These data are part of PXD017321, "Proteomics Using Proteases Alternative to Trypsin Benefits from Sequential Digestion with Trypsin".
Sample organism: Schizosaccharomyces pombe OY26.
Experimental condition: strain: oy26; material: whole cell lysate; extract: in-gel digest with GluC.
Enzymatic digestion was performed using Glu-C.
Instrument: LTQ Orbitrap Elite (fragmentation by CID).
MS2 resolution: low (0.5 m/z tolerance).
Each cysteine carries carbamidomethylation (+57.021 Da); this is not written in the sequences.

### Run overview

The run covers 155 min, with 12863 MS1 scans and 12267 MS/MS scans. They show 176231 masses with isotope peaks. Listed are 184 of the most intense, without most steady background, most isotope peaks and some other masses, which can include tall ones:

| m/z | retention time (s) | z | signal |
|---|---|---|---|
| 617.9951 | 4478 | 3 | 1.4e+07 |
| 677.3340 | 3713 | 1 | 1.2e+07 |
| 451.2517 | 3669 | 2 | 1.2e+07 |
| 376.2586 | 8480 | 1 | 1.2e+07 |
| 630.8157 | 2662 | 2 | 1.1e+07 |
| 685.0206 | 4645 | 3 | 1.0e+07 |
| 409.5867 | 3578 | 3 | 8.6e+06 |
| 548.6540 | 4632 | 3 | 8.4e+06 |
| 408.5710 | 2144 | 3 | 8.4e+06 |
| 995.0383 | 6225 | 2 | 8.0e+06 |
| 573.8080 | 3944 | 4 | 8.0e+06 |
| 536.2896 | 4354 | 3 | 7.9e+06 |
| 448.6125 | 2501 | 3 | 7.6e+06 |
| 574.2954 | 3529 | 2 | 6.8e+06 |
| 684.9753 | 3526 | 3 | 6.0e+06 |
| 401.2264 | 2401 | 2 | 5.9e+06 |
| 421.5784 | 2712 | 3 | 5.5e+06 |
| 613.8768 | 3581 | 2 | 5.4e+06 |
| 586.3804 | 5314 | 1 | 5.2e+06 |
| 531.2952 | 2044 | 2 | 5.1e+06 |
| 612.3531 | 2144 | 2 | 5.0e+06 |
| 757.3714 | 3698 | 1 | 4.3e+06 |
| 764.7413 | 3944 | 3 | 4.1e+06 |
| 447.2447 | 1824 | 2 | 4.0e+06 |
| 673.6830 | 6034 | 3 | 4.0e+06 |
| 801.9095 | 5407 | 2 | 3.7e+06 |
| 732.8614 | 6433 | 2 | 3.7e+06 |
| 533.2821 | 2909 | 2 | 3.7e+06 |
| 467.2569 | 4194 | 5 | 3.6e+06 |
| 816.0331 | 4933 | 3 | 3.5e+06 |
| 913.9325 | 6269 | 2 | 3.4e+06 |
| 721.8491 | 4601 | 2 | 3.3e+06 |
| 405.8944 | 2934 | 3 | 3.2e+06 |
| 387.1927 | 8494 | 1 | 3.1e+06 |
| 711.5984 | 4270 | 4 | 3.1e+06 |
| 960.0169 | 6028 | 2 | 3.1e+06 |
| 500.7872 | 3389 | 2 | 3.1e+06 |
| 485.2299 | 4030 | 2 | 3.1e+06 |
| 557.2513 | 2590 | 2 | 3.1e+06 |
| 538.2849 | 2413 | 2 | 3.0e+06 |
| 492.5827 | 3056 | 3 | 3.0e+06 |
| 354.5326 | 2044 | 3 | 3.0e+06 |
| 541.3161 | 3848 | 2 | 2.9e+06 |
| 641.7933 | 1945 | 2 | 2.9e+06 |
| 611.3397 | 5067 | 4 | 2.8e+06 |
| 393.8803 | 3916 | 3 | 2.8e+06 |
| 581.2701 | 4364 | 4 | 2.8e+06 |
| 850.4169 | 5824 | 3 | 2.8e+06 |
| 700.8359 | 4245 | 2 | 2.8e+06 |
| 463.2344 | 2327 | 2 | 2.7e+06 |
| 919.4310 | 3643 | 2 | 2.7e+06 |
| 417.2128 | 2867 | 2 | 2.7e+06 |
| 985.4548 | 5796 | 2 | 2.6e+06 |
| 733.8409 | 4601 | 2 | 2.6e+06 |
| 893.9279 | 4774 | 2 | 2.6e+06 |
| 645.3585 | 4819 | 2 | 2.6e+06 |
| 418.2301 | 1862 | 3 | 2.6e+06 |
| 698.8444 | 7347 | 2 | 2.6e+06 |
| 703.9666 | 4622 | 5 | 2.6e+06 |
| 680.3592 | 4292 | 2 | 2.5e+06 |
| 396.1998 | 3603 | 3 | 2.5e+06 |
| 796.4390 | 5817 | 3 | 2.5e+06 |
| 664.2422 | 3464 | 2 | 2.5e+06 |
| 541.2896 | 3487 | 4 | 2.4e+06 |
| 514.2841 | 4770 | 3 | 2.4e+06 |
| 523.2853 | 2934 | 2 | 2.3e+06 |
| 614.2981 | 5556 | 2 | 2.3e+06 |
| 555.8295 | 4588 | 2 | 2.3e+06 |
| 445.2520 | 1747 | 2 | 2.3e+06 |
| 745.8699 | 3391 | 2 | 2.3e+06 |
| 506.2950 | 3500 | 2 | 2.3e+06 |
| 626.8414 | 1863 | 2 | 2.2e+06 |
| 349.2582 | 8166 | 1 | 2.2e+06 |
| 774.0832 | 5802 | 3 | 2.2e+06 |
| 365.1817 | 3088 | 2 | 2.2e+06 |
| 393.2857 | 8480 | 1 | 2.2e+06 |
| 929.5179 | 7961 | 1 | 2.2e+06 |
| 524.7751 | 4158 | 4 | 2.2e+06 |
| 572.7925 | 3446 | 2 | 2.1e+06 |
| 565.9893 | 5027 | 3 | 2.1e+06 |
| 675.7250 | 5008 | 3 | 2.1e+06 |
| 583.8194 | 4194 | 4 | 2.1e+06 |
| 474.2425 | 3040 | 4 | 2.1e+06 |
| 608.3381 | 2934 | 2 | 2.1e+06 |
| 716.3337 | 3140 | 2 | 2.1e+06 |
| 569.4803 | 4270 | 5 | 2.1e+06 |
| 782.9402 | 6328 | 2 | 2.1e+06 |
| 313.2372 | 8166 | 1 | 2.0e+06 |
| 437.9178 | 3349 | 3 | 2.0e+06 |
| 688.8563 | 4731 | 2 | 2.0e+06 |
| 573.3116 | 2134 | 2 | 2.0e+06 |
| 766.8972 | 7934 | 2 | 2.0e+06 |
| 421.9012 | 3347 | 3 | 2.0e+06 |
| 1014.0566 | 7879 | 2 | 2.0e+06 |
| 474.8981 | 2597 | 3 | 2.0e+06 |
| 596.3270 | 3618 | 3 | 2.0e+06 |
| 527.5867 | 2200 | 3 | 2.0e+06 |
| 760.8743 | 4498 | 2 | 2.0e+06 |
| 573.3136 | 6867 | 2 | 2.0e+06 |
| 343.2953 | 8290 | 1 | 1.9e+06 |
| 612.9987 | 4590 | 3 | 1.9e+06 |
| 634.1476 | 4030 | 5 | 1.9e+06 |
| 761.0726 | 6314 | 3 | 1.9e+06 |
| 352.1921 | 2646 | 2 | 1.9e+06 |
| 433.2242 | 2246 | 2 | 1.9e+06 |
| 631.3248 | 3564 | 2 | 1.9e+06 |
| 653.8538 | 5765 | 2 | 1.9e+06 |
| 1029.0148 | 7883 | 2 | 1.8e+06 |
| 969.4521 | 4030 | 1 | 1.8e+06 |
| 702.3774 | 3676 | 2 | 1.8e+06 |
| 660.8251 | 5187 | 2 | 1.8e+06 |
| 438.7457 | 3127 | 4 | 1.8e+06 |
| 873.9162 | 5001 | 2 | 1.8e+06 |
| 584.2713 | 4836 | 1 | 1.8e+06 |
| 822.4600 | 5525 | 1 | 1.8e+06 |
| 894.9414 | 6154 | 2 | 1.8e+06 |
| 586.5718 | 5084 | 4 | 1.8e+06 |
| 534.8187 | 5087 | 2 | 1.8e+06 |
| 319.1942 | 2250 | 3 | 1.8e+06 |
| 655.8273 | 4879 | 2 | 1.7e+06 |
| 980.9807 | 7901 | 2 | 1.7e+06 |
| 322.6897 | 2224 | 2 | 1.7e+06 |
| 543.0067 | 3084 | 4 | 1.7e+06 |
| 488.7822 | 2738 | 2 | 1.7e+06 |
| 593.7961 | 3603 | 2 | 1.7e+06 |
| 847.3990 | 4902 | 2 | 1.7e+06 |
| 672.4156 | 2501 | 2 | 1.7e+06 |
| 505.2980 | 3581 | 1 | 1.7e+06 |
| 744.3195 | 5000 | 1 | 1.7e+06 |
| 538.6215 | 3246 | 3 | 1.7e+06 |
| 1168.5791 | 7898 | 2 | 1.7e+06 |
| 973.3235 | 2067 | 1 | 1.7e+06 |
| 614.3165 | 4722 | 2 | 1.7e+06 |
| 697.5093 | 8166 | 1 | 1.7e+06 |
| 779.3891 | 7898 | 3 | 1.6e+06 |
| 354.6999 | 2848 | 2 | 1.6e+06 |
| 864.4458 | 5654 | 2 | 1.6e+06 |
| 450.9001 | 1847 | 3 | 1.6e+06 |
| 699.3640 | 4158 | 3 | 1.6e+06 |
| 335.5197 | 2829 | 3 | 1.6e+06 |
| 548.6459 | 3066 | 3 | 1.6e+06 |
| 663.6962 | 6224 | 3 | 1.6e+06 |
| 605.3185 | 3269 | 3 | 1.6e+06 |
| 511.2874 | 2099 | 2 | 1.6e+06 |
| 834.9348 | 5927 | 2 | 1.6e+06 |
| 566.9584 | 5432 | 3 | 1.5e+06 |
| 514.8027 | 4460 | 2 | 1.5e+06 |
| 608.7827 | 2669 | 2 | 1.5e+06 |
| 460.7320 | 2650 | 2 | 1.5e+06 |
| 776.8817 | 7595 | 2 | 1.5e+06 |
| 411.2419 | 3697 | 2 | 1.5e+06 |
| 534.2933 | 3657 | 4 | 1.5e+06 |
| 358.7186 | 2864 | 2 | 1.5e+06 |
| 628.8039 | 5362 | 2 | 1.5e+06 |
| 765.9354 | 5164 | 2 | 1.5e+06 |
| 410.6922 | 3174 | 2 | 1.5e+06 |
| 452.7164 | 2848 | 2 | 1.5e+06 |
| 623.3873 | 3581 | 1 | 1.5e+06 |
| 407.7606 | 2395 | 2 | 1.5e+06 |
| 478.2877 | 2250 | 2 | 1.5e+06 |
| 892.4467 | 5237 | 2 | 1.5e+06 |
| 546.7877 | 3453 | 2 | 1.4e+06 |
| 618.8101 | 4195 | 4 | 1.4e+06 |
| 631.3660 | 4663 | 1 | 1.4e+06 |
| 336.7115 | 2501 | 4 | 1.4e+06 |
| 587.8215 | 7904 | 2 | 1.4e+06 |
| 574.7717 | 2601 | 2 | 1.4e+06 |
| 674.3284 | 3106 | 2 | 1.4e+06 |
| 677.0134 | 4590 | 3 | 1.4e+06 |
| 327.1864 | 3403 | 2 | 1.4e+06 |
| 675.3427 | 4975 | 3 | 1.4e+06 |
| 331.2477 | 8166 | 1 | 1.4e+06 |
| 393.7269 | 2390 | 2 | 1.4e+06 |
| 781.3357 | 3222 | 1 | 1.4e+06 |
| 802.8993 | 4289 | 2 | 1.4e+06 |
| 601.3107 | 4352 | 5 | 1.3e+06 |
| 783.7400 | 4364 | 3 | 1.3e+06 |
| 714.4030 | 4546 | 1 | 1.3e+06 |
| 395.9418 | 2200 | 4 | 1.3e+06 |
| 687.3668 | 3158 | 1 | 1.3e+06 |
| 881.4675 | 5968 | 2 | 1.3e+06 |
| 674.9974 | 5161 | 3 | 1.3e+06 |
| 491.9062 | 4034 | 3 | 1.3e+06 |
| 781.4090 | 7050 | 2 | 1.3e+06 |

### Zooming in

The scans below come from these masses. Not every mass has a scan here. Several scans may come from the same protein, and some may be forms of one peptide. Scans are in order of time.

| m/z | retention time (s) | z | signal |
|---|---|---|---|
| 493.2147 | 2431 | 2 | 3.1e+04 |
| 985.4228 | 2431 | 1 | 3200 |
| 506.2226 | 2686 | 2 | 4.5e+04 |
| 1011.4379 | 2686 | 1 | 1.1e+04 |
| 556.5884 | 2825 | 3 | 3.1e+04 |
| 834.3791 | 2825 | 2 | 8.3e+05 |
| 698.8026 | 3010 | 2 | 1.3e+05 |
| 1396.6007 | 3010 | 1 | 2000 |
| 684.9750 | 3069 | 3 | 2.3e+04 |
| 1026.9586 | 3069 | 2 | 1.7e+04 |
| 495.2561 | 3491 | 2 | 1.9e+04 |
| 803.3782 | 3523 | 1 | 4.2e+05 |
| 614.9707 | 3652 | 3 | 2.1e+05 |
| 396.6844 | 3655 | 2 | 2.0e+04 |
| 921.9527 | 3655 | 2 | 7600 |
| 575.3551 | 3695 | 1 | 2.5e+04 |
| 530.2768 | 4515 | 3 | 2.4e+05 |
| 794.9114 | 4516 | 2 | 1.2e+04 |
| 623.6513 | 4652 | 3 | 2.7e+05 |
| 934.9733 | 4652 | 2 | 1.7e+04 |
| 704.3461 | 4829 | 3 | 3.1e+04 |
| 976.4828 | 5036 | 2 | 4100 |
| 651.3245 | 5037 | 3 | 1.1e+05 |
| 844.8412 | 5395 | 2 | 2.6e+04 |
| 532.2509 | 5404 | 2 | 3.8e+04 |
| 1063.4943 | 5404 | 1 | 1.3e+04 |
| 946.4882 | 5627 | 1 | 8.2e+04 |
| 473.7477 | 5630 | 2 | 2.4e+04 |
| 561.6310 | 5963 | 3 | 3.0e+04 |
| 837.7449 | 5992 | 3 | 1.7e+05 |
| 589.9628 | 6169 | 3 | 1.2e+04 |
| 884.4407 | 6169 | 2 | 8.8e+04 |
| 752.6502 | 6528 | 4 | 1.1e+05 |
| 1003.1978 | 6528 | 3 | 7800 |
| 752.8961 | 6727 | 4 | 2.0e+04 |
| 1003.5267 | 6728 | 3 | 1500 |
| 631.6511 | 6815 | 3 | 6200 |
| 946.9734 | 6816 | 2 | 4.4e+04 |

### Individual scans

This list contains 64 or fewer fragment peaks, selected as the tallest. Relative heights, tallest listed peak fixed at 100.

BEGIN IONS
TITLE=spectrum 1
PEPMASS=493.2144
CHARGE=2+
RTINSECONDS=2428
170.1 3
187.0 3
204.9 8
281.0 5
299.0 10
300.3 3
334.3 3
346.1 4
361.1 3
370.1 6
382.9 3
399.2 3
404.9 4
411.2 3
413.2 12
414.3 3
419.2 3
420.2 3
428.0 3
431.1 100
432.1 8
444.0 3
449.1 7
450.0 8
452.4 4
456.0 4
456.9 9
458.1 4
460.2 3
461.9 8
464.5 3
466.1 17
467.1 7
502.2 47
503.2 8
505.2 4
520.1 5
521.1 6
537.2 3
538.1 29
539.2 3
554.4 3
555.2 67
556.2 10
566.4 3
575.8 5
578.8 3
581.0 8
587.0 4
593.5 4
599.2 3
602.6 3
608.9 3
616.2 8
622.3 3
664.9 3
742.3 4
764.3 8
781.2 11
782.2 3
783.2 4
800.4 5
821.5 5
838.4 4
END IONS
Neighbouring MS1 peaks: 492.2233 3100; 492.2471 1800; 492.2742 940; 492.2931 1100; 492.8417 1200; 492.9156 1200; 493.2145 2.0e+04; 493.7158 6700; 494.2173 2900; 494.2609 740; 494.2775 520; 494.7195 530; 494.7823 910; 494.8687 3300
Likeliest peptide: NAPSNAPEGE
Probability correct: 99%
Annotation: y2-H2O at 187.0; y2 at 204.9; b4 at 370.1; y4-H2O at 413.2; y4-H2O iso1 at 414.3; y4 at 431.1; y4 iso1 at 432.1; b5-H2O at 466.1; y5 at 502.2; y5 iso1 at 503.2; b6-H2O at 537.2; b6-NH3 at 538.1; b6-NH3 iso1 at 539.2; b6 at 555.2; b6 iso1 at 556.2; y6-NH3 at 599.2; y6 at 616.2; b8-NH3 at 764.3; b8 at 781.2; y8 at 800.4; b9 at 838.4

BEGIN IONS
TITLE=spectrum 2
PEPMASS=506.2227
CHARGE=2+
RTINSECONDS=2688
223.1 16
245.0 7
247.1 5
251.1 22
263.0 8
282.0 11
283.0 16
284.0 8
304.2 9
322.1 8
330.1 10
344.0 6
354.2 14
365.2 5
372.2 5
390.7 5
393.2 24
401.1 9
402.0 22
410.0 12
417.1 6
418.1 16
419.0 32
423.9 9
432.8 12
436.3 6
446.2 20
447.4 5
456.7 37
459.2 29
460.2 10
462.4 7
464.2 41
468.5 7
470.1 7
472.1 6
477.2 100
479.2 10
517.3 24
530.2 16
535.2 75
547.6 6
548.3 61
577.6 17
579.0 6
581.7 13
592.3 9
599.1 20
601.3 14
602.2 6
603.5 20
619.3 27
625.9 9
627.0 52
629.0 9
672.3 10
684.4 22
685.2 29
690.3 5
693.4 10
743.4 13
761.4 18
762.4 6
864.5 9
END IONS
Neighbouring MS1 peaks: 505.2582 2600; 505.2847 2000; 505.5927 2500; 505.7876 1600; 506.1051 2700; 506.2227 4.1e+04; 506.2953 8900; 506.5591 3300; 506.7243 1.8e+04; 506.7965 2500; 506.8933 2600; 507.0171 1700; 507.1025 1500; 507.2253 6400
Likeliest peptide: YSAAAAGGNTE
Probability correct: 99%
Annotation: a2 at 223.1; b2 at 251.1; b3-H2O at 304.2; b3 at 322.1; a4 at 365.2; b4 at 393.2; b5-H2O at 446.2; b5-H2O iso1 at 447.4; y5-H2O at 459.2; b5 at 464.2; y5 at 477.2; b6-H2O at 517.3; y6-H2O at 530.2; b6 at 535.2; y6 at 548.3; b7 at 592.3; y7-H2O at 601.3; y7 at 619.3; y8-H2O at 672.3; y8 at 690.3; y9-H2O at 743.4; y9 at 761.4; y9 iso1 at 762.4; b10 at 864.5

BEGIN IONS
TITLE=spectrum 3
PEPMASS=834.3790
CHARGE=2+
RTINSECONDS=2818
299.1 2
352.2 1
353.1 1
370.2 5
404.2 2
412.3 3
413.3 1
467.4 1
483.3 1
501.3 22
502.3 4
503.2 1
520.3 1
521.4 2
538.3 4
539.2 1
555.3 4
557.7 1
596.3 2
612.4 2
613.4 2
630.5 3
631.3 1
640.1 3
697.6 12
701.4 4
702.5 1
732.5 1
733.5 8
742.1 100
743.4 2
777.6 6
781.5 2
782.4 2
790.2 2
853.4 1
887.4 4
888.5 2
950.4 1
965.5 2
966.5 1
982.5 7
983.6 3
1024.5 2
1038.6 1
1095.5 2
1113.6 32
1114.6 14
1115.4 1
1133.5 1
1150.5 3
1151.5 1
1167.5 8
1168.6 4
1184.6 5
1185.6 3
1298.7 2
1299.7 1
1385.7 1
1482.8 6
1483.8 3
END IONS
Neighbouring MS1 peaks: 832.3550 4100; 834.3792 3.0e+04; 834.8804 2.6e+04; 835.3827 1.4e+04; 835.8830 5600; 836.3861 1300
Against scan 1, this peptide measures about 682.33 Da heavier. The peaks in common include that scan's b4 and b6. Moved by the same mass: that scan's y2 to 887.4 (y9 here), y4 to 1113.6 (y11 here), y5 to 1184.6 (y12 here), y6 to 1298.7 (y13 here), y8 to 1482.8 (y15 here).
Likeliest peptide: NAPSNAPEGEAEPKADA
Probability correct: 99%
Annotation: b4 at 370.2; y5 at 501.3; y5 iso1 at 502.3; b6-NH3 at 538.3; b6-NH3 iso1 at 539.2; b6 at 555.3; y6-NH3 at 613.4; y6 at 630.5; y6 iso1 at 631.3; y7 at 701.4; y7 iso1 at 702.5; y15^2 at 742.1; y16^2 at 777.6; y9 at 887.4; y9 iso1 at 888.5; y11 at 1113.6; y11 iso1 at 1114.6; b12-NH3 at 1150.5; b12-NH3 iso1 at 1151.5; b12 at 1167.5; b12 iso1 at 1168.6; y12 at 1184.6; y12 iso1 at 1185.6; y13 at 1298.7; y13 iso1 at 1299.7; y15 at 1482.8; y15 iso1 at 1483.8

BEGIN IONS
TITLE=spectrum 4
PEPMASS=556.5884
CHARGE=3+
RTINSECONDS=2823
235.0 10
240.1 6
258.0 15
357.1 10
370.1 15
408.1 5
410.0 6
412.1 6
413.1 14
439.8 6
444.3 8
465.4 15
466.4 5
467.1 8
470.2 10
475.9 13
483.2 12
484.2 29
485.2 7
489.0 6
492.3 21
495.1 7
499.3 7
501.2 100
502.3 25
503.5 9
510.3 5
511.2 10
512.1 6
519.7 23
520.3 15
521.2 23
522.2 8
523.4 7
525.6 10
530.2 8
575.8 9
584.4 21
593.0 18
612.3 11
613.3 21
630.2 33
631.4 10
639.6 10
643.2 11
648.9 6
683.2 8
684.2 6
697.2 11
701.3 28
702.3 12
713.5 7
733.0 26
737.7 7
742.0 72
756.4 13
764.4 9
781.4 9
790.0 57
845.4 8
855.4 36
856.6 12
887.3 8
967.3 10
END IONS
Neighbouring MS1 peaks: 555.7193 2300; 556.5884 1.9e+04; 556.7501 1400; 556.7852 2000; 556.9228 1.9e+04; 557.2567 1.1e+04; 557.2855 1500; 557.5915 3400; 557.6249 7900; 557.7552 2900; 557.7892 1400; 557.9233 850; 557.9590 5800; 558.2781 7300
Same neutral mass as scan 3, at another charge and at about the same time. Recurring here: that scan's b4, y5, y6, y7, y9 and y15^2.
Likeliest peptide: NAPSNAPEGEAEPKADA
Probability correct: 98%
Annotation: b4 at 370.1; y9^2 at 444.3; b5-NH3 at 467.1; y5-H2O at 483.2; b5 or b10^2 at 484.2; y5 at 501.2; y5 iso1 at 502.3; b11^2 at 519.7; y12^2 at 593.0; y6-H2O at 612.3; y6-NH3 at 613.3; y6 at 630.2; y6 iso1 at 631.4; y7 at 701.3; y7 iso1 at 702.3; y15^2 at 742.0; b8 at 781.4; b16^2 at 790.0; y9 at 887.3; b10 at 967.3

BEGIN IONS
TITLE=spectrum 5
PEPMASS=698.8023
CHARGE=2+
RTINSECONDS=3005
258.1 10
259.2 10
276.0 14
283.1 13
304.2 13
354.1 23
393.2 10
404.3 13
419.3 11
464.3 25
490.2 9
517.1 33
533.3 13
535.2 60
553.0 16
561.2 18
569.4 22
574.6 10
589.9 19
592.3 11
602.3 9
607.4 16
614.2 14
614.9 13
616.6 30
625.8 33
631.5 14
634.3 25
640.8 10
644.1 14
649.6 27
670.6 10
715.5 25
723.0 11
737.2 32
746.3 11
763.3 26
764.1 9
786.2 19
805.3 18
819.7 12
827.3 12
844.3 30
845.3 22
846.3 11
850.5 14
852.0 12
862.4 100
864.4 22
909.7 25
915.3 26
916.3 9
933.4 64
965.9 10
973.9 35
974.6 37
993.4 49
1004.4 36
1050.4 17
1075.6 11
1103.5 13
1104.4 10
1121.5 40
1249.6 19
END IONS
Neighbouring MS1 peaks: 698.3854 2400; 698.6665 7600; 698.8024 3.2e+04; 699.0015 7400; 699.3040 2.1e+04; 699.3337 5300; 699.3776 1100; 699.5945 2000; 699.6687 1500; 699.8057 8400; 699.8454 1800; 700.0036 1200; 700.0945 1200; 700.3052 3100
Compared with scan 2, this peptide measures about 385.16 Da heavier. Shared peaks include scan 2's b4, b5, b6, b7 and b10. Shifted by that mass: scan 2's y5 to 862.4 (y9 here), y6 to 933.4 (y10 here), y7 to 1004.4 (y11 here), y8 to 1075.6 (y12 here).
Likeliest peptide: YSAAAAGGNTEGAQE
Probability correct: 99%
Annotation: y2-H2O at 258.1; y2 at 276.0; b3-H2O at 304.2; b4 at 393.2; y4 at 404.3; b5 at 464.3; y5 at 533.3; b6 at 535.2; b7 at 592.3; y6 at 634.3; b9-NH3 at 746.3; b9 at 763.3; b9 iso1 at 764.1; y8 at 805.3; y9 at 862.4; b10 at 864.4; y10 at 933.4; b11 at 993.4; y11 at 1004.4; b12 at 1050.4; y12 at 1075.6; b13-H2O at 1103.5; b13 at 1121.5; b14 at 1249.6

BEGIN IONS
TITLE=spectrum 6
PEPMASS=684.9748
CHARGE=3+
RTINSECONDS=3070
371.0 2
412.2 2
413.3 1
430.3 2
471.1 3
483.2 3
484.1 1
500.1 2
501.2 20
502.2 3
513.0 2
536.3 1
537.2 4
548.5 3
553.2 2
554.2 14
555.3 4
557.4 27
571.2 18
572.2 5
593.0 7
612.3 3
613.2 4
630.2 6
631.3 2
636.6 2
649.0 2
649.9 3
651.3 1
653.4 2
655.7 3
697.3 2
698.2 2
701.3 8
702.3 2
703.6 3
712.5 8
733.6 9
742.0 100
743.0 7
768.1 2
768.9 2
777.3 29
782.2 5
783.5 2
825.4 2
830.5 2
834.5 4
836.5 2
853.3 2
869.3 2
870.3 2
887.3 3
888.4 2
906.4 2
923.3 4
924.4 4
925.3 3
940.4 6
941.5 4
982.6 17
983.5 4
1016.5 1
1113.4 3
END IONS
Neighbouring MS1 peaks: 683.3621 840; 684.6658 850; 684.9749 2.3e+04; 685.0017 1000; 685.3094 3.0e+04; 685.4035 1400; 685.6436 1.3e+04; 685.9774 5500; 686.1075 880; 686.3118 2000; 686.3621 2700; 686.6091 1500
Compared with scan 3, this peptide measures about 385.16 Da heavier. Recurring here: that scan's y5, y6, y7, y9, y11 and y15^2. Shifted by that mass: that scan's b6 to 940.4 (b10 here).
Likeliest peptide: GAQENAPSNAPEGEAEPKADA
Probability correct: 99%
Annotation: y5 at 501.2; y5 iso1 at 502.2; b6-H2O at 553.2; b6-NH3 at 554.2; b6-NH3 iso1 at 555.3; y11^2 at 557.4; b6 at 571.2; b6 iso1 at 572.2; y12^2 at 593.0; y6-NH3 at 613.2; y6 at 630.2; y6 iso1 at 631.3; y13^2 at 649.9; y7 at 701.3; y7 iso1 at 702.3; b15^2 at 712.5; y15-NH3^2 at 733.6; y15^2 at 742.0; y16^2 or b16^2 at 777.3; y17^2 at 834.5; b9 at 869.3; y9 at 887.3; y9 iso1 at 888.4; b10-NH3 at 923.3; b10 at 940.4; b10 iso1 at 941.5; b20^2 at 982.6; y10 at 1016.5; y11 at 1113.4

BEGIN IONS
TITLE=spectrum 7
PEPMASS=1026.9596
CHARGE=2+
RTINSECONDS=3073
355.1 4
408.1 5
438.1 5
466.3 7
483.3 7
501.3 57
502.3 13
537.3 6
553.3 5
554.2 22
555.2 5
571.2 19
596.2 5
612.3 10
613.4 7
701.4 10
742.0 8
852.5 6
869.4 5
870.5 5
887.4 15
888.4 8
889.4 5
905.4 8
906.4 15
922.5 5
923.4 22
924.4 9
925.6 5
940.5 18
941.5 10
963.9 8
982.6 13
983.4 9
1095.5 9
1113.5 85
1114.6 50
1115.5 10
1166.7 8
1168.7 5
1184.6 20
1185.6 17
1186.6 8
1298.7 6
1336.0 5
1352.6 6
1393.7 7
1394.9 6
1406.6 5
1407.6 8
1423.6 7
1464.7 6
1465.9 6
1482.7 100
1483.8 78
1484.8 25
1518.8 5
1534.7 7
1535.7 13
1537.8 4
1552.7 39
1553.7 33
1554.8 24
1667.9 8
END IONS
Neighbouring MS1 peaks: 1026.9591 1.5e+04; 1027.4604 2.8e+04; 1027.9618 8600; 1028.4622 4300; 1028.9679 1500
The same neutral mass as scan 6, at another charge and at about the same time. The peaks in common include that scan's b6, b10, b20^2, y5, y7, y9, y11 and y15^2.
Likeliest peptide: GAQENAPSNAPEGEAEPKADA
Probability correct: 99%
Annotation: y5 at 501.3; y5 iso1 at 502.3; b6-H2O at 553.3; b6-NH3 at 554.2; b6-NH3 iso1 at 555.2; b6 at 571.2; y6-H2O at 612.3; y7 at 701.4; y15^2 at 742.0; b9-NH3 at 852.5; y9 at 887.4; y9 iso1 at 888.4; b10-H2O at 922.5; b10-NH3 at 923.4; b10-NH3 iso1 at 924.4; b10 at 940.5; b10 iso1 at 941.5; b20^2 at 982.6; y11-H2O at 1095.5; y11 at 1113.5; y11 iso1 at 1114.6; b12 or y12-H2O at 1166.7; y12 at 1184.6; y12 iso1 at 1185.6; y13 at 1298.7; b14 at 1352.6; b15-NH3 at 1406.6; b15 at 1423.6; y15-H2O at 1464.7; y15-H2O iso1 at 1465.9; y15 at 1482.7; y15 iso1 at 1483.8; b16-H2O at 1534.7; y16-H2O or b16-NH3 at 1535.7; b16 at 1552.7; y16 at 1553.7; y16 iso1 at 1554.8

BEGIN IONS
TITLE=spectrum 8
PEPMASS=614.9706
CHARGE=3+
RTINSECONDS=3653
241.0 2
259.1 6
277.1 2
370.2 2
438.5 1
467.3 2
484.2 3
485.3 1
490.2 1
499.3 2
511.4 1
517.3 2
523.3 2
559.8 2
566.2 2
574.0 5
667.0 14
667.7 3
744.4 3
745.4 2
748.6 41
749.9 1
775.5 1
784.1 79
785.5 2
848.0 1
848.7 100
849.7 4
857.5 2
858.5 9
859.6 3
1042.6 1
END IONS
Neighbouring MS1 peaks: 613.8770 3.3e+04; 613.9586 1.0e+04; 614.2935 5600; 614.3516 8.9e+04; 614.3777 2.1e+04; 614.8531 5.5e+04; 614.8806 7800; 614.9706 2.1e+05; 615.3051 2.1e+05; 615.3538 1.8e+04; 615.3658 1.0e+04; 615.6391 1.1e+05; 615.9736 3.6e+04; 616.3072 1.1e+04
Likeliest peptide: YLRATNRSAIADYAEE
Probability correct: 99%
Annotation: b15^3 at 566.2; b10^2 at 574.0; b12^2 at 667.0; b13^2 at 748.6; y14^2 or b14^2 at 784.1; b15^2 at 848.7; b7-H2O at 857.5; b7-NH3 at 858.5; b7-NH3 iso1 at 859.6

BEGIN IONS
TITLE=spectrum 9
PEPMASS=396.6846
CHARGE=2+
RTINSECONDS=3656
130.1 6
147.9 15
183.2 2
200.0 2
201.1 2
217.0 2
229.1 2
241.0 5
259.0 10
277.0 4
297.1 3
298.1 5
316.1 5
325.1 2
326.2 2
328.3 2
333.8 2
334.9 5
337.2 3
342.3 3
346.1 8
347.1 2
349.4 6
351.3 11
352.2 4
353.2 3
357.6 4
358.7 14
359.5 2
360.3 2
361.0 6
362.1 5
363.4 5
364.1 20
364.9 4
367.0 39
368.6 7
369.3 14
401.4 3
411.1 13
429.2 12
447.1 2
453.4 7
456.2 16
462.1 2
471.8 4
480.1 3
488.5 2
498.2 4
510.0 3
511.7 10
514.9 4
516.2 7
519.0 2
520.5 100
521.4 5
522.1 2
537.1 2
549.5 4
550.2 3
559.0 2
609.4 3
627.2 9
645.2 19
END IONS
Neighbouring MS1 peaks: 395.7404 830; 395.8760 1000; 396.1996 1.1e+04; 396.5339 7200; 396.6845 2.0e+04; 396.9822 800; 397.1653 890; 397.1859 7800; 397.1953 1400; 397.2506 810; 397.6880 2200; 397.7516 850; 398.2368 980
Likeliest peptide: LDSLSEE
Probability correct: 65%
Runners-up: SLDLSEE - 15%; anything else - 20%
Annotation (first sequence): y1 at 147.9; a2 at 201.1; b2 at 229.1; y2-H2O at 259.0; y2 at 277.0; b3-H2O at 298.1; b3 at 316.1; y3-H2O at 346.1; y3 at 364.1; y3 iso1 at 364.9; b4-H2O at 411.1; b4 at 429.2; b5-H2O at 498.2; b5 at 516.2; b6-H2O at 627.2; b6 at 645.2

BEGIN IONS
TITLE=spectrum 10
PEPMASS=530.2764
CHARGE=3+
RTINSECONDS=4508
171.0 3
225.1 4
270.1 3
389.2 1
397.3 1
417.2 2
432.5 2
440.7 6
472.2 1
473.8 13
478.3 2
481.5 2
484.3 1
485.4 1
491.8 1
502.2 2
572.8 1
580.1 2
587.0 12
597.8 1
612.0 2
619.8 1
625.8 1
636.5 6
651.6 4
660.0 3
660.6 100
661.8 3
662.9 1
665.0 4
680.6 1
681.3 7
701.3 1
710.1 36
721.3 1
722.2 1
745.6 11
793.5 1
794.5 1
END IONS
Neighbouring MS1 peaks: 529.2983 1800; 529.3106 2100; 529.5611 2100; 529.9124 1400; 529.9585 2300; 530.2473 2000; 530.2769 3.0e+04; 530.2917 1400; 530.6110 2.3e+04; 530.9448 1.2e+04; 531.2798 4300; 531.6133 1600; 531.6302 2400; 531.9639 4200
Likeliest peptide: VAVPVTVHCDHLIE
Probability correct: 99%
Annotation: b2 at 171.0; b3 at 270.1; y11^3 at 440.7; y10^2 at 612.0; y11-H2O^2 at 651.6; y11^2 at 660.6; b12^2 at 665.0; y12^2 at 710.1; y13^2 at 745.6

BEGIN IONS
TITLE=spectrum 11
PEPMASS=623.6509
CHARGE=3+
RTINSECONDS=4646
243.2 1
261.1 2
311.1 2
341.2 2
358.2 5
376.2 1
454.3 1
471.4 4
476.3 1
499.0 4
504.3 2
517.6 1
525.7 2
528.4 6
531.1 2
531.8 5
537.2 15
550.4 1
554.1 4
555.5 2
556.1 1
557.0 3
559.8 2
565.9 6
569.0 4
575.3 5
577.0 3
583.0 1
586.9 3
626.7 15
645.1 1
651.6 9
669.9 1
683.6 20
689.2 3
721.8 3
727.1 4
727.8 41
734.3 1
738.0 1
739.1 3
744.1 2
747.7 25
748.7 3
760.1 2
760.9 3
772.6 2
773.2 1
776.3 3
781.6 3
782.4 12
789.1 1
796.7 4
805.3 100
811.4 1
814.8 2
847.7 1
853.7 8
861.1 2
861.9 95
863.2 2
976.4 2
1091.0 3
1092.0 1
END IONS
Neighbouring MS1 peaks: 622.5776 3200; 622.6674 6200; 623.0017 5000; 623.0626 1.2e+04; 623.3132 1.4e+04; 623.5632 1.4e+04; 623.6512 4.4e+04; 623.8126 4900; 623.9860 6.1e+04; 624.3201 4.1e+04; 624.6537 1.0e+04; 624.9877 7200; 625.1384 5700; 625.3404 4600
Likeliest peptide: KILYGHLDDPVNQDIE
Probability correct: 99%
Annotation: y2 at 261.1; y3-H2O at 358.2; y4 at 504.3; b9^2 at 528.4; b14^3 at 537.2; b5 at 575.3; b10^2 at 577.0; b11^2 at 626.7; b12^2 at 683.6; b13^2 at 747.7; b14^2 at 805.3; b15^2 at 861.9

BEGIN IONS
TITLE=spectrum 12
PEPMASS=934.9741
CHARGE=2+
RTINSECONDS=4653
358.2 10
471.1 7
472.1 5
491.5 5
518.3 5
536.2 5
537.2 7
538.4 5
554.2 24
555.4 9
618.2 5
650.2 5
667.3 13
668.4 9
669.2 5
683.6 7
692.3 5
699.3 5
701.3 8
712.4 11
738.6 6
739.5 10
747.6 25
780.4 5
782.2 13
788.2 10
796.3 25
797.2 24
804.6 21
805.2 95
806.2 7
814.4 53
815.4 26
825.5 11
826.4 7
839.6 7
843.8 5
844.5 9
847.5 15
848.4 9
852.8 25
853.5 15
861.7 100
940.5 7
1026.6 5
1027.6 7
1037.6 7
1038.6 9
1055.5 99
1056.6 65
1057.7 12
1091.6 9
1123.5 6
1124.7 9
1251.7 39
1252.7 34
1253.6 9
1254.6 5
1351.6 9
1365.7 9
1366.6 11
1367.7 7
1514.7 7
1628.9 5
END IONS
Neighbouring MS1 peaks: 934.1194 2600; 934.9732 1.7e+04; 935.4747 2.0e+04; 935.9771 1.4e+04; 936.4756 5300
Likeliest peptide: KILYGHLDDPVNQDIE
Probability correct: 99%
Annotation: y3-H2O at 358.2; b4 at 518.3; y5 at 618.2; y12-H2O^2 at 667.3; y6-H2O at 699.3; b6 at 712.4; b13^2 at 747.6; y7 at 814.4; y7 iso1 at 815.4; b7 at 825.5; b7 iso1 at 826.4; b15^2 at 861.7; b8 at 940.5; a9 at 1027.6; b9-H2O at 1037.6; b9 at 1055.5; b9 iso1 at 1056.6; b11 at 1251.7; b11 iso1 at 1252.7; y12 at 1351.6; b12 at 1365.7; y13 at 1514.7

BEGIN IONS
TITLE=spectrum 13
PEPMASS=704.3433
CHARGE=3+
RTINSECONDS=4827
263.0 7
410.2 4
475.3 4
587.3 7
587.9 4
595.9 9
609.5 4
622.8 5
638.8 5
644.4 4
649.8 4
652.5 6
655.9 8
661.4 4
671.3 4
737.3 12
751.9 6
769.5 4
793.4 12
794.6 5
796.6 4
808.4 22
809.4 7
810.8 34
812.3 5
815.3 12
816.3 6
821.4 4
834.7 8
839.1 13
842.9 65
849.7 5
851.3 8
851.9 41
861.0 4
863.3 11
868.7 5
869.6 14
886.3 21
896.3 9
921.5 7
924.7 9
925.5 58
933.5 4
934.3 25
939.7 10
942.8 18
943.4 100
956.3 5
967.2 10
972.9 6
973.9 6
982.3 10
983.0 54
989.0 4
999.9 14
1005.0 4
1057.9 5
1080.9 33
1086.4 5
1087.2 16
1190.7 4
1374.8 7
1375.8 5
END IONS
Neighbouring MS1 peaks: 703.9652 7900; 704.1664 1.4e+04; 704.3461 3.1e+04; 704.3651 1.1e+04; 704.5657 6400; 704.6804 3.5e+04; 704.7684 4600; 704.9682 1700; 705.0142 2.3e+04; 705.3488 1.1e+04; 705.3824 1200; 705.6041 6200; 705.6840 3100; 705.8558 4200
Likeliest peptide: ILNSPDRACYLAKQAFDE
Probability correct: 99%
Annotation: y2 at 263.0; b10^2 at 595.9; y10^2 at 622.8; b11^2 at 652.5; y6 at 737.3; b13^2 at 751.9; b7 at 796.6; y7 at 808.4; y7 iso1 at 809.4; y15^2 at 886.3; y8 at 921.5; y16-H2O^2 or y16-NH3^2 at 934.3; y16^2 at 943.4; b17^2 at 983.0; y17^2 at 999.9; b10 at 1190.7; b12 at 1374.8; b12 iso1 at 1375.8

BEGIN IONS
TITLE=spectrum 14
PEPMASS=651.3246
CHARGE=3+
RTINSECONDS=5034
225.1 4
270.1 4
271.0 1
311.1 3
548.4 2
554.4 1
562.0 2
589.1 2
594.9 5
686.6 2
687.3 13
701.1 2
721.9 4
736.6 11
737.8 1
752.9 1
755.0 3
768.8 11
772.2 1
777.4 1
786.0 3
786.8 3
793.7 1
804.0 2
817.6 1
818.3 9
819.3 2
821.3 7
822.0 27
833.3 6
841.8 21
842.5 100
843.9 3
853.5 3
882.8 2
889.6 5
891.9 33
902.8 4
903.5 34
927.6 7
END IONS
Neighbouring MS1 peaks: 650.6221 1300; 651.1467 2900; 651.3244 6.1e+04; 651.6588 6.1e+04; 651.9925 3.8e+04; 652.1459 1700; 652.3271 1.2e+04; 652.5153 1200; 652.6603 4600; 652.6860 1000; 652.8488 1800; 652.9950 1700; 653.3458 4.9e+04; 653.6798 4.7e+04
Likeliest peptide: VAVPVTVHCDHLIEAYE
Probability correct: 90%
Annotation: b3 at 270.1; y2 at 311.1; y15^3 at 594.9; b14^2 at 786.0; b15^2 at 821.3; y14^2 at 841.8

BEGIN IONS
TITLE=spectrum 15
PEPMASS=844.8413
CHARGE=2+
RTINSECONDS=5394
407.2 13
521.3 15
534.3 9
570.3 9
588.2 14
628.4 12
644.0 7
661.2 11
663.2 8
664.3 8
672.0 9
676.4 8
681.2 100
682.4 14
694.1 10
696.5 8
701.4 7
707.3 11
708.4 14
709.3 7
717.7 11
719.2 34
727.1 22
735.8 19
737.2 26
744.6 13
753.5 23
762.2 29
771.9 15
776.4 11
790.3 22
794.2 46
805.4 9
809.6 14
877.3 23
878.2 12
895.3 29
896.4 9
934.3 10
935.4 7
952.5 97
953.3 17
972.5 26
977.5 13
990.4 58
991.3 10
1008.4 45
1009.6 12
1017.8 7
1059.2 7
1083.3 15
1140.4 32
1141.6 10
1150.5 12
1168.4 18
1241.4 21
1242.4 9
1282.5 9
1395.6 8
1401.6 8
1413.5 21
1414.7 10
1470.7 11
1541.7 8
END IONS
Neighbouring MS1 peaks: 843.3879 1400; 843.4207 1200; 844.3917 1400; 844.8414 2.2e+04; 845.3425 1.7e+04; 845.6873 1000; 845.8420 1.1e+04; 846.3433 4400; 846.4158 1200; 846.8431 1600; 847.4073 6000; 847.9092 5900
Likeliest peptide: SLSCTGMGTICNMGAE
Probability correct: 99%
Annotation: y4 at 407.2; b6-H2O at 588.2; y6-H2O at 663.2; y6 at 681.2; y6 iso1 at 682.4; b7-H2O at 719.2; b7 at 737.2; y7 or b8 at 794.2; b9-H2O or y8-H2O at 877.3; y8 or b9 at 895.3; y9-H2O at 934.3; y9 at 952.5; y9 iso1 at 953.3; b10-H2O at 990.4; b10-H2O iso1 at 991.3; b10 at 1008.4; b10 iso1 at 1009.6; y10 at 1083.3; y11 at 1140.4; b11-H2O at 1150.5; b11 at 1168.4; y12 at 1241.4; y12 iso1 at 1242.4; b12 at 1282.5; b13-H2O at 1395.6; y13 at 1401.6; b13 at 1413.5; b13 iso1 at 1414.7; b14 at 1470.7

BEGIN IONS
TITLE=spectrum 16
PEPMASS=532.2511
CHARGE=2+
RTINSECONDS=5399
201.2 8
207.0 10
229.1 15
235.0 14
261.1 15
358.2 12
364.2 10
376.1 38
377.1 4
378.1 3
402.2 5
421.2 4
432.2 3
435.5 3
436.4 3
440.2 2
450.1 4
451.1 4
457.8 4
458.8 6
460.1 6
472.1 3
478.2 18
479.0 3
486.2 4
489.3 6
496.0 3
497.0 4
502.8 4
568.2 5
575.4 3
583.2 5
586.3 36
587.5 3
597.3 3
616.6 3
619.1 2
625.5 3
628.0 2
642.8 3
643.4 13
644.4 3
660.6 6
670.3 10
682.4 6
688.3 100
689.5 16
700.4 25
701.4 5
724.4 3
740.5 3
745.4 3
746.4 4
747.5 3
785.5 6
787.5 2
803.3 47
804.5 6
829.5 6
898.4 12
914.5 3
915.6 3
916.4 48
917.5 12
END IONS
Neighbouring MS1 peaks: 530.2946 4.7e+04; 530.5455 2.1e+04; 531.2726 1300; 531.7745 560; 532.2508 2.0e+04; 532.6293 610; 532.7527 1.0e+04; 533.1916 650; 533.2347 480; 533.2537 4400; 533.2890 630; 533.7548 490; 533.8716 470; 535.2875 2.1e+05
Likeliest peptide: AYEGGPIDLE
Probability correct: 99%
Annotation: a2 at 207.0; b2 at 235.0; y2 at 261.1; y3-H2O at 358.2; b3 at 364.2; y3 at 376.1; y3 iso1 at 377.1; b4 at 421.2; b5-H2O at 460.1; b5 at 478.2; b5 iso1 at 479.0; y4 at 489.3; y5-H2O at 568.2; b6 at 575.4; y5 at 586.3; y6 at 643.4; y6 iso1 at 644.4; b7-H2O at 670.3; y7-H2O at 682.4; b7 at 688.3; y7 at 700.4; y7 iso1 at 701.4; b8 at 803.3; b8 iso1 at 804.5; y8 at 829.5; b9-H2O at 898.4; b9 at 916.4; b9 iso1 at 917.5

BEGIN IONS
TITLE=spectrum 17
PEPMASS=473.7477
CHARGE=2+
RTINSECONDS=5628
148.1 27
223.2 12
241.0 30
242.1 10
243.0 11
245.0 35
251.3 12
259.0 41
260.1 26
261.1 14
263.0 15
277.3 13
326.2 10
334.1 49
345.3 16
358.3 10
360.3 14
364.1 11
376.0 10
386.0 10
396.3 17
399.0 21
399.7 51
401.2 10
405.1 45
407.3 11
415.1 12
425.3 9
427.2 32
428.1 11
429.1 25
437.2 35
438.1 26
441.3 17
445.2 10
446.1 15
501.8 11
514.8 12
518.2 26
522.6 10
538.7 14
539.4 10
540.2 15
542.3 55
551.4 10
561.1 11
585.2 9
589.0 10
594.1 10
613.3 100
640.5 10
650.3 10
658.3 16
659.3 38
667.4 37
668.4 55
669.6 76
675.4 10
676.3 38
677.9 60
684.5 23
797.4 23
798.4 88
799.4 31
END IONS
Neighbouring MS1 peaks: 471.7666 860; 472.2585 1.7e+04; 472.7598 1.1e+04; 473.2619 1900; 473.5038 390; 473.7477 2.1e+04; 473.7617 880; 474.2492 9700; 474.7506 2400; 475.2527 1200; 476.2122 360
Likeliest peptide: FAPIIAADE
Probability correct: 99%
Annotation: y1 at 148.1; y2 at 263.0; y3 at 334.1; y4 at 405.1; y5 at 518.2; b5 at 542.3; b6 at 613.3; y8 or b8 at 799.4

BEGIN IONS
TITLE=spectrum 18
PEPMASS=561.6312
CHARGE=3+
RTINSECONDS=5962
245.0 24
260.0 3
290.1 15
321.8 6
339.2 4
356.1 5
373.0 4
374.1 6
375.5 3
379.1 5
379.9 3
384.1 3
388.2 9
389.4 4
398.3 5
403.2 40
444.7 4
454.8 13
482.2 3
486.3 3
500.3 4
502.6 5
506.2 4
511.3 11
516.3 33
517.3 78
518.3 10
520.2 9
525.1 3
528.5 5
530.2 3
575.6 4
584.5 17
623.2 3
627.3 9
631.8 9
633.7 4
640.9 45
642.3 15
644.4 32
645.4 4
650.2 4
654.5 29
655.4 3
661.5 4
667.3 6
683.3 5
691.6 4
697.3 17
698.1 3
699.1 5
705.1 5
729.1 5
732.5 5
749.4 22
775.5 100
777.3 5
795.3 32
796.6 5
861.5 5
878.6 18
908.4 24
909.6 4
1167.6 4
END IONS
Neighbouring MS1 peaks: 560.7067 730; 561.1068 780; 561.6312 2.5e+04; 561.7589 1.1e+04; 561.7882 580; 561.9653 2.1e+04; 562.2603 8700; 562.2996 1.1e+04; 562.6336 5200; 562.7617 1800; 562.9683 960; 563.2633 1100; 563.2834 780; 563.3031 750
Likeliest peptide: SYKDSTLIMQLLRD
Probability correct: 99%
Annotation: y2 at 290.1; y6^2 at 388.2; b7^2 at 398.3; y3 at 403.2; y7^2 at 444.7; b8^2 at 454.8; y4 at 516.3; b13^3 at 517.3; b9^2 at 520.2; b10^2 at 584.5; y5-NH3 at 627.3; b11-H2O^2 at 631.8; b11^2 at 640.9; y5 at 644.4; y5 iso1 at 645.4; b12^2 at 697.3; b13^2 or y6 at 775.5; b7-H2O at 777.3; b7 at 795.3; b8 at 908.4; b8 iso1 at 909.6; b10 at 1167.6

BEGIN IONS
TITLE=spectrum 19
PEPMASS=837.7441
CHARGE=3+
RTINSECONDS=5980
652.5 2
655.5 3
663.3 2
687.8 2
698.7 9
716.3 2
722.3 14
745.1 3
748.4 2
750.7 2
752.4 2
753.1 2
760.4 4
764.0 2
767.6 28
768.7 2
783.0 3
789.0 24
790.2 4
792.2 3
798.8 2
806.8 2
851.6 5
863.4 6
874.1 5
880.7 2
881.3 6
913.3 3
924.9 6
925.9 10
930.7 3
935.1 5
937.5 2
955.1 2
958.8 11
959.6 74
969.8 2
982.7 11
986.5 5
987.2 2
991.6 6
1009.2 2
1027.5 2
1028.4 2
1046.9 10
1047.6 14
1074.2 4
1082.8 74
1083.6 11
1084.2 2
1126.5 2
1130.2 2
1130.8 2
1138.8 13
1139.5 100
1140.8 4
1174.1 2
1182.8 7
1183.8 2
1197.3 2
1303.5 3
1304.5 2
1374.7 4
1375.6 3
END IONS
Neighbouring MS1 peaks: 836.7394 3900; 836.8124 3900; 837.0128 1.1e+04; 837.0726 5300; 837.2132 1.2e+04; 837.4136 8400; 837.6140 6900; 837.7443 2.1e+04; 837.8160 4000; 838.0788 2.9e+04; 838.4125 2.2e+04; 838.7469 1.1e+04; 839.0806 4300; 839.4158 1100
Relative to scan 13, this peptide measures about 400.20 Da heavier. The peaks in common include that scan's b12 and b17^2. Shifted by that mass: that scan's y2 to 663.3 (y6 here).
Likeliest peptide: ILNSPDRACYLAKQAFDEAISE
Probability correct: 99%
Annotation: y6 at 663.3; b18^3 at 698.7; b19^3 at 722.3; b21^3 at 789.0; b15^2 at 851.6; y8-H2O at 863.4; y8 at 881.3; b16^2 at 924.9; b17^2 at 982.7; b18^2 at 1046.9; b19^2 at 1082.8; b20^2 at 1139.5; b21^2 at 1182.8; b12 at 1374.7; b12 iso1 at 1375.6

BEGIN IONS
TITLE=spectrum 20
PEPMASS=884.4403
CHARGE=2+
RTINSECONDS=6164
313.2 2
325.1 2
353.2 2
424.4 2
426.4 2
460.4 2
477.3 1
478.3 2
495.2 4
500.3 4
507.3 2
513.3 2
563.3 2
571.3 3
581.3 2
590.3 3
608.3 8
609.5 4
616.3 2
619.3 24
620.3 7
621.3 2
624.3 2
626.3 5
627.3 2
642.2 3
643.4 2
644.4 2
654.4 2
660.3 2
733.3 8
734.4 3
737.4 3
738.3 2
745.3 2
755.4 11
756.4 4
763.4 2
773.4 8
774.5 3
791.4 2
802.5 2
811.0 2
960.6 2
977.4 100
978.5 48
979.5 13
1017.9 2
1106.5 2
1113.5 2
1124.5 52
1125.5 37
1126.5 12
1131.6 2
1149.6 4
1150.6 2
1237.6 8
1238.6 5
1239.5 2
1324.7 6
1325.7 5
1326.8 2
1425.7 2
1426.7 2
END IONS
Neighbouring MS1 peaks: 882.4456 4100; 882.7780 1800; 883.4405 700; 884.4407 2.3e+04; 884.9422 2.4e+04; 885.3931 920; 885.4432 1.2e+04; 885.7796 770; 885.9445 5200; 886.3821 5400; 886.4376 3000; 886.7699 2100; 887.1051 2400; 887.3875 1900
Likeliest peptide: IGATTSIFPFNPRMSE
Probability correct: 99%
Annotation: b6-H2O at 513.3; y5 at 619.3; y5 iso1 at 620.3; b7-H2O at 626.3; b7-H2O iso1 at 627.3; b7 at 644.4; y6 at 733.3; y6 iso1 at 734.4; b8-H2O at 773.4; b8-H2O iso1 at 774.5; b8 at 791.4; y8 at 977.4; y8 iso1 at 978.5; y9 at 1124.5; y9 iso1 at 1125.5; b11-H2O at 1131.6; b11 at 1149.6; b11 iso1 at 1150.6; y10 at 1237.6; y10 iso1 at 1238.6; y11 at 1324.7; y11 iso1 at 1325.7; y12 at 1425.7; y12 iso1 at 1426.7

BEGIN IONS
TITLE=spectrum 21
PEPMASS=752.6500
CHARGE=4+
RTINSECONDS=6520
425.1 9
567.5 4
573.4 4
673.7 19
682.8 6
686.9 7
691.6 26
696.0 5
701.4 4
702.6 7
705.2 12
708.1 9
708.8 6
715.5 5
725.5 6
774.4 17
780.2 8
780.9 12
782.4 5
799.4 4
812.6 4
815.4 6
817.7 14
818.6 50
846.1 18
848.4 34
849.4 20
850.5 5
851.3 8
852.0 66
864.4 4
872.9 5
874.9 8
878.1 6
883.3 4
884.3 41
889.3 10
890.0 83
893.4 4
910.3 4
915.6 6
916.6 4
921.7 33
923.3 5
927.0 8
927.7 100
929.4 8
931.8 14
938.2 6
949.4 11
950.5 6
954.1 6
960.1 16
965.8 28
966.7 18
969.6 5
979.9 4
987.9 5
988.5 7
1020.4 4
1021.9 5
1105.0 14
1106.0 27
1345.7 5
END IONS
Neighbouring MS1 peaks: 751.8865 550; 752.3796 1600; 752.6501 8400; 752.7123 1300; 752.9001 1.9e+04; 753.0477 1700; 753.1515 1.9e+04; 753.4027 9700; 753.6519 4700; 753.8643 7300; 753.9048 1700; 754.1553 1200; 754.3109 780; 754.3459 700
Likeliest peptide: IDLNTLEPHLNGPFTPDLATPISKFKE
Probability correct: 99%
Annotation: y7^2 at 425.1; y10^2 at 567.5; y12^2 at 673.7; b13^2 at 708.1; b7-NH3 at 782.4; b7 at 799.4; y15^2 at 846.1; y7 at 848.4; y7 iso1 at 849.4; y17^2 at 931.8; b17^2 at 938.2; y8 at 949.4; y8 iso1 at 950.5; y26^3 at 965.8; y9 at 1020.4; y20^2 at 1105.0; y12 at 1345.7

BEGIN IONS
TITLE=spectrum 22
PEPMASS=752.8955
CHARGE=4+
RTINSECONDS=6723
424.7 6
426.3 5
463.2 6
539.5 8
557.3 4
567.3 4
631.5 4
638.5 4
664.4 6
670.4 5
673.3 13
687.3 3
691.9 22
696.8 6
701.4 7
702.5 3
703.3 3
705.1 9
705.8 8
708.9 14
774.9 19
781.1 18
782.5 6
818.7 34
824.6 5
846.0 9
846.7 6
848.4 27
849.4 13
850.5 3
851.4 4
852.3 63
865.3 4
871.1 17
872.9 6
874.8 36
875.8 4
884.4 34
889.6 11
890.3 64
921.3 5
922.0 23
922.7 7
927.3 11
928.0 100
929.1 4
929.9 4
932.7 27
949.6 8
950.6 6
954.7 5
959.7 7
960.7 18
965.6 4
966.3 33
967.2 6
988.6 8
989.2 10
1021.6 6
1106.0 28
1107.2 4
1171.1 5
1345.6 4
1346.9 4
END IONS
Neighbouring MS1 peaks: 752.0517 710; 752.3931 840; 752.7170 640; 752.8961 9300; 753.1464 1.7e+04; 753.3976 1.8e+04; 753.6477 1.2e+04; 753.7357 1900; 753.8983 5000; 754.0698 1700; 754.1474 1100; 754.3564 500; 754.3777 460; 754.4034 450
Compared with scan 21, this peptide measures about 0.98 Da heavier. The peaks in common include scan 21's y7, y8, y10^2, y12, y12^2 and y15^2.
Likeliest peptide: IDLNTLEPHLN[+0.9840]GPFTPDLATPISKFKE
Probability correct: 90%
Annotation: b5 at 557.3; y10^2 at 567.3; y5 at 638.5; b6 at 670.4; y12^2 at 673.3; y19^3 at 705.1; y15^2 at 846.0; y7 at 848.4; y7 iso1 at 849.4; y23^3 at 852.3; y16^2 at 874.8; y8 at 949.6; y18^2 at 988.6; y20^2 at 1106.0; y12 at 1345.6

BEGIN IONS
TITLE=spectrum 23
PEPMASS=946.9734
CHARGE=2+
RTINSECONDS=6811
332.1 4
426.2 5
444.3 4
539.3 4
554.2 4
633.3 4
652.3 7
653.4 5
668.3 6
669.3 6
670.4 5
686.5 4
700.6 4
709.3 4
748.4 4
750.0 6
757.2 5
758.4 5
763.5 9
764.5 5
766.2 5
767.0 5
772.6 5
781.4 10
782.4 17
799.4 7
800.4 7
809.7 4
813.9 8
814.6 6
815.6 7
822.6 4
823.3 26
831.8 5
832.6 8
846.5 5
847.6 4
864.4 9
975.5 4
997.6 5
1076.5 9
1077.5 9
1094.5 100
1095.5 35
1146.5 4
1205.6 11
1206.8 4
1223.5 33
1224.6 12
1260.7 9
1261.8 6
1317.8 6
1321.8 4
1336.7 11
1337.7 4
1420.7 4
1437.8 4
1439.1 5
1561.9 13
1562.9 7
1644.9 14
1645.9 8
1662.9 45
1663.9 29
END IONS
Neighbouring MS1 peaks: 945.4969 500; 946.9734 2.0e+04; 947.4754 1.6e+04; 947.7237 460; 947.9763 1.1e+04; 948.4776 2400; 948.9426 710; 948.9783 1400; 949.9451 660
Likeliest peptide: IDLNTLEPHLNGPFTPD
Probability correct: 99%
Annotation: y3 at 332.1; b5-H2O at 539.3; y6 at 633.3; b6 at 670.4; b7-H2O at 781.4; b7-NH3 at 782.4; b7 at 799.4; y9 at 997.6; y10-H2O at 1076.5; y10 at 1094.5; y10 iso1 at 1095.5; y11-H2O at 1205.6; y11-H2O iso1 at 1206.8; y11 at 1223.5; y11 iso1 at 1224.6; b11 at 1260.7; b11 iso1 at 1261.8; b12 at 1317.8; y12 at 1336.7; y12 iso1 at 1337.7; y13-NH3 at 1420.7; y13 at 1437.8; b14 at 1561.9; b14 iso1 at 1562.9; b15-H2O at 1644.9; b15 at 1662.9; b15 iso1 at 1663.9

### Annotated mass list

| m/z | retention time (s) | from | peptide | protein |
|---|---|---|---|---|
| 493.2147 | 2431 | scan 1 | NAPSNAPEGE | rad24 |
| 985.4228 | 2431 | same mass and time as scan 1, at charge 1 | NAPSNAPEGE | rad24 |
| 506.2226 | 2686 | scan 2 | YSAAAAGGNTE | rad24 |
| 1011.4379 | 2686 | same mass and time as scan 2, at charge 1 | YSAAAAGGNTE | rad24 |
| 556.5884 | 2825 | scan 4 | NAPSNAPEGEAEPKADA | rad24 |
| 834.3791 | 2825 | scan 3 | NAPSNAPEGEAEPKADA | rad24 |
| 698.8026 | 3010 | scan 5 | YSAAAAGGNTEGAQE | rad24 |
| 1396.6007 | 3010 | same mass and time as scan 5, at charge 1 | YSAAAAGGNTEGAQE | rad24 |
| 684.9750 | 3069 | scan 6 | GAQENAPSNAPEGEAEPKADA | rad24 |
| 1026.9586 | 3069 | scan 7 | GAQENAPSNAPEGEAEPKADA | rad24 |
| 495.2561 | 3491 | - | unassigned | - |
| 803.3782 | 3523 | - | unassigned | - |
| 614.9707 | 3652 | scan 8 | YLRATNRSAIADYAEE | SPAC24C9.06c |
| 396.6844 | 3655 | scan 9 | LDSLSEE (uncertain) | rad24 (or a close relative), if the peptide is right |
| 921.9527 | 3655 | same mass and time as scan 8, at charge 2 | YLRATNRSAIADYAEE | SPAC24C9.06c |
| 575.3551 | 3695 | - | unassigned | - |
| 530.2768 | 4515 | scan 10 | VAVPVTVHCDHLIE | SPAC24C9.06c |
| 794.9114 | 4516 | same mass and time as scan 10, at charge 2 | VAVPVTVHCDHLIE | SPAC24C9.06c |
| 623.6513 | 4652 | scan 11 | KILYGHLDDPVNQDIE | SPAC24C9.06c |
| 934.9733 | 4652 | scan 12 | KILYGHLDDPVNQDIE | SPAC24C9.06c |
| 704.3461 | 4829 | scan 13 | ILNSPDRACYLAKQAFDE | rad24 |
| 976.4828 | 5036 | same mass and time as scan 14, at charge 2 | VAVPVTVHCDHLIEAYE | SPAC24C9.06c |
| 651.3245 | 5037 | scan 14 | VAVPVTVHCDHLIEAYE | SPAC24C9.06c |
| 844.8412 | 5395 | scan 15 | SLSCTGMGTICNMGAE | SPAC24C9.06c |
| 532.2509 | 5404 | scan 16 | AYEGGPIDLE | SPAC24C9.06c |
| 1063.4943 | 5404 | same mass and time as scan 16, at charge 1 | AYEGGPIDLE | SPAC24C9.06c |
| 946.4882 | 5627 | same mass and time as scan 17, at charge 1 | FAPIIAADE | SPAC24C9.06c |
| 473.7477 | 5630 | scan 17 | FAPIIAADE | SPAC24C9.06c |
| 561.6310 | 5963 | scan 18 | SYKDSTLIMQLLRD | rad24 (or a close relative) |
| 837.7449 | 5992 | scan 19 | ILNSPDRACYLAKQAFDEAISE | rad24 |
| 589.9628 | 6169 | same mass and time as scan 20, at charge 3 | IGATTSIFPFNPRMSE | SPAC24C9.06c |
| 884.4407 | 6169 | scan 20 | IGATTSIFPFNPRMSE | SPAC24C9.06c |
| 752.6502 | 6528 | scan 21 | IDLNTLEPHLNGPFTPDLATPISKFKE | SPAC24C9.06c |
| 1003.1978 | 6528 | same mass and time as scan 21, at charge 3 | IDLNTLEPHLNGPFTPDLATPISKFKE | SPAC24C9.06c |
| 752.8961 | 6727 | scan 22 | IDLNTLEPHLN[+0.9840]GPFTPDLATPISKFKE | SPAC24C9.06c |
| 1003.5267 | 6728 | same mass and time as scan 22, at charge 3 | IDLNTLEPHLN[+0.9840]GPFTPDLATPISKFKE | SPAC24C9.06c |
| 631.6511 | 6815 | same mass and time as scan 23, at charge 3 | IDLNTLEPHLNGPFTPD | SPAC24C9.06c |
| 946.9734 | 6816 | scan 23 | IDLNTLEPHLNGPFTPD | SPAC24C9.06c |

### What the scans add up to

- Scans 1, 2, 3, 4, 5, 6, 7, 13, 18 and 19: 8 peptides of Checkpoint signal transducer rad24 (rad24, P42656). These scans cover residues 186-207, 215-228 and 239-270 of its 270 residues. 1 of the peptides could also come from a close relative. Scan 9 may belong here too.
- Scans 8, 10, 11, 12, 14, 15, 16, 17, 20, 21, 22 and 23: 10 peptides of Aconitate hydratase, mitochondrial (SPAC24C9.06c, O13966). These scans cover residues 75-90, 125-148, 281-337 and 347-373 of its 789 residues.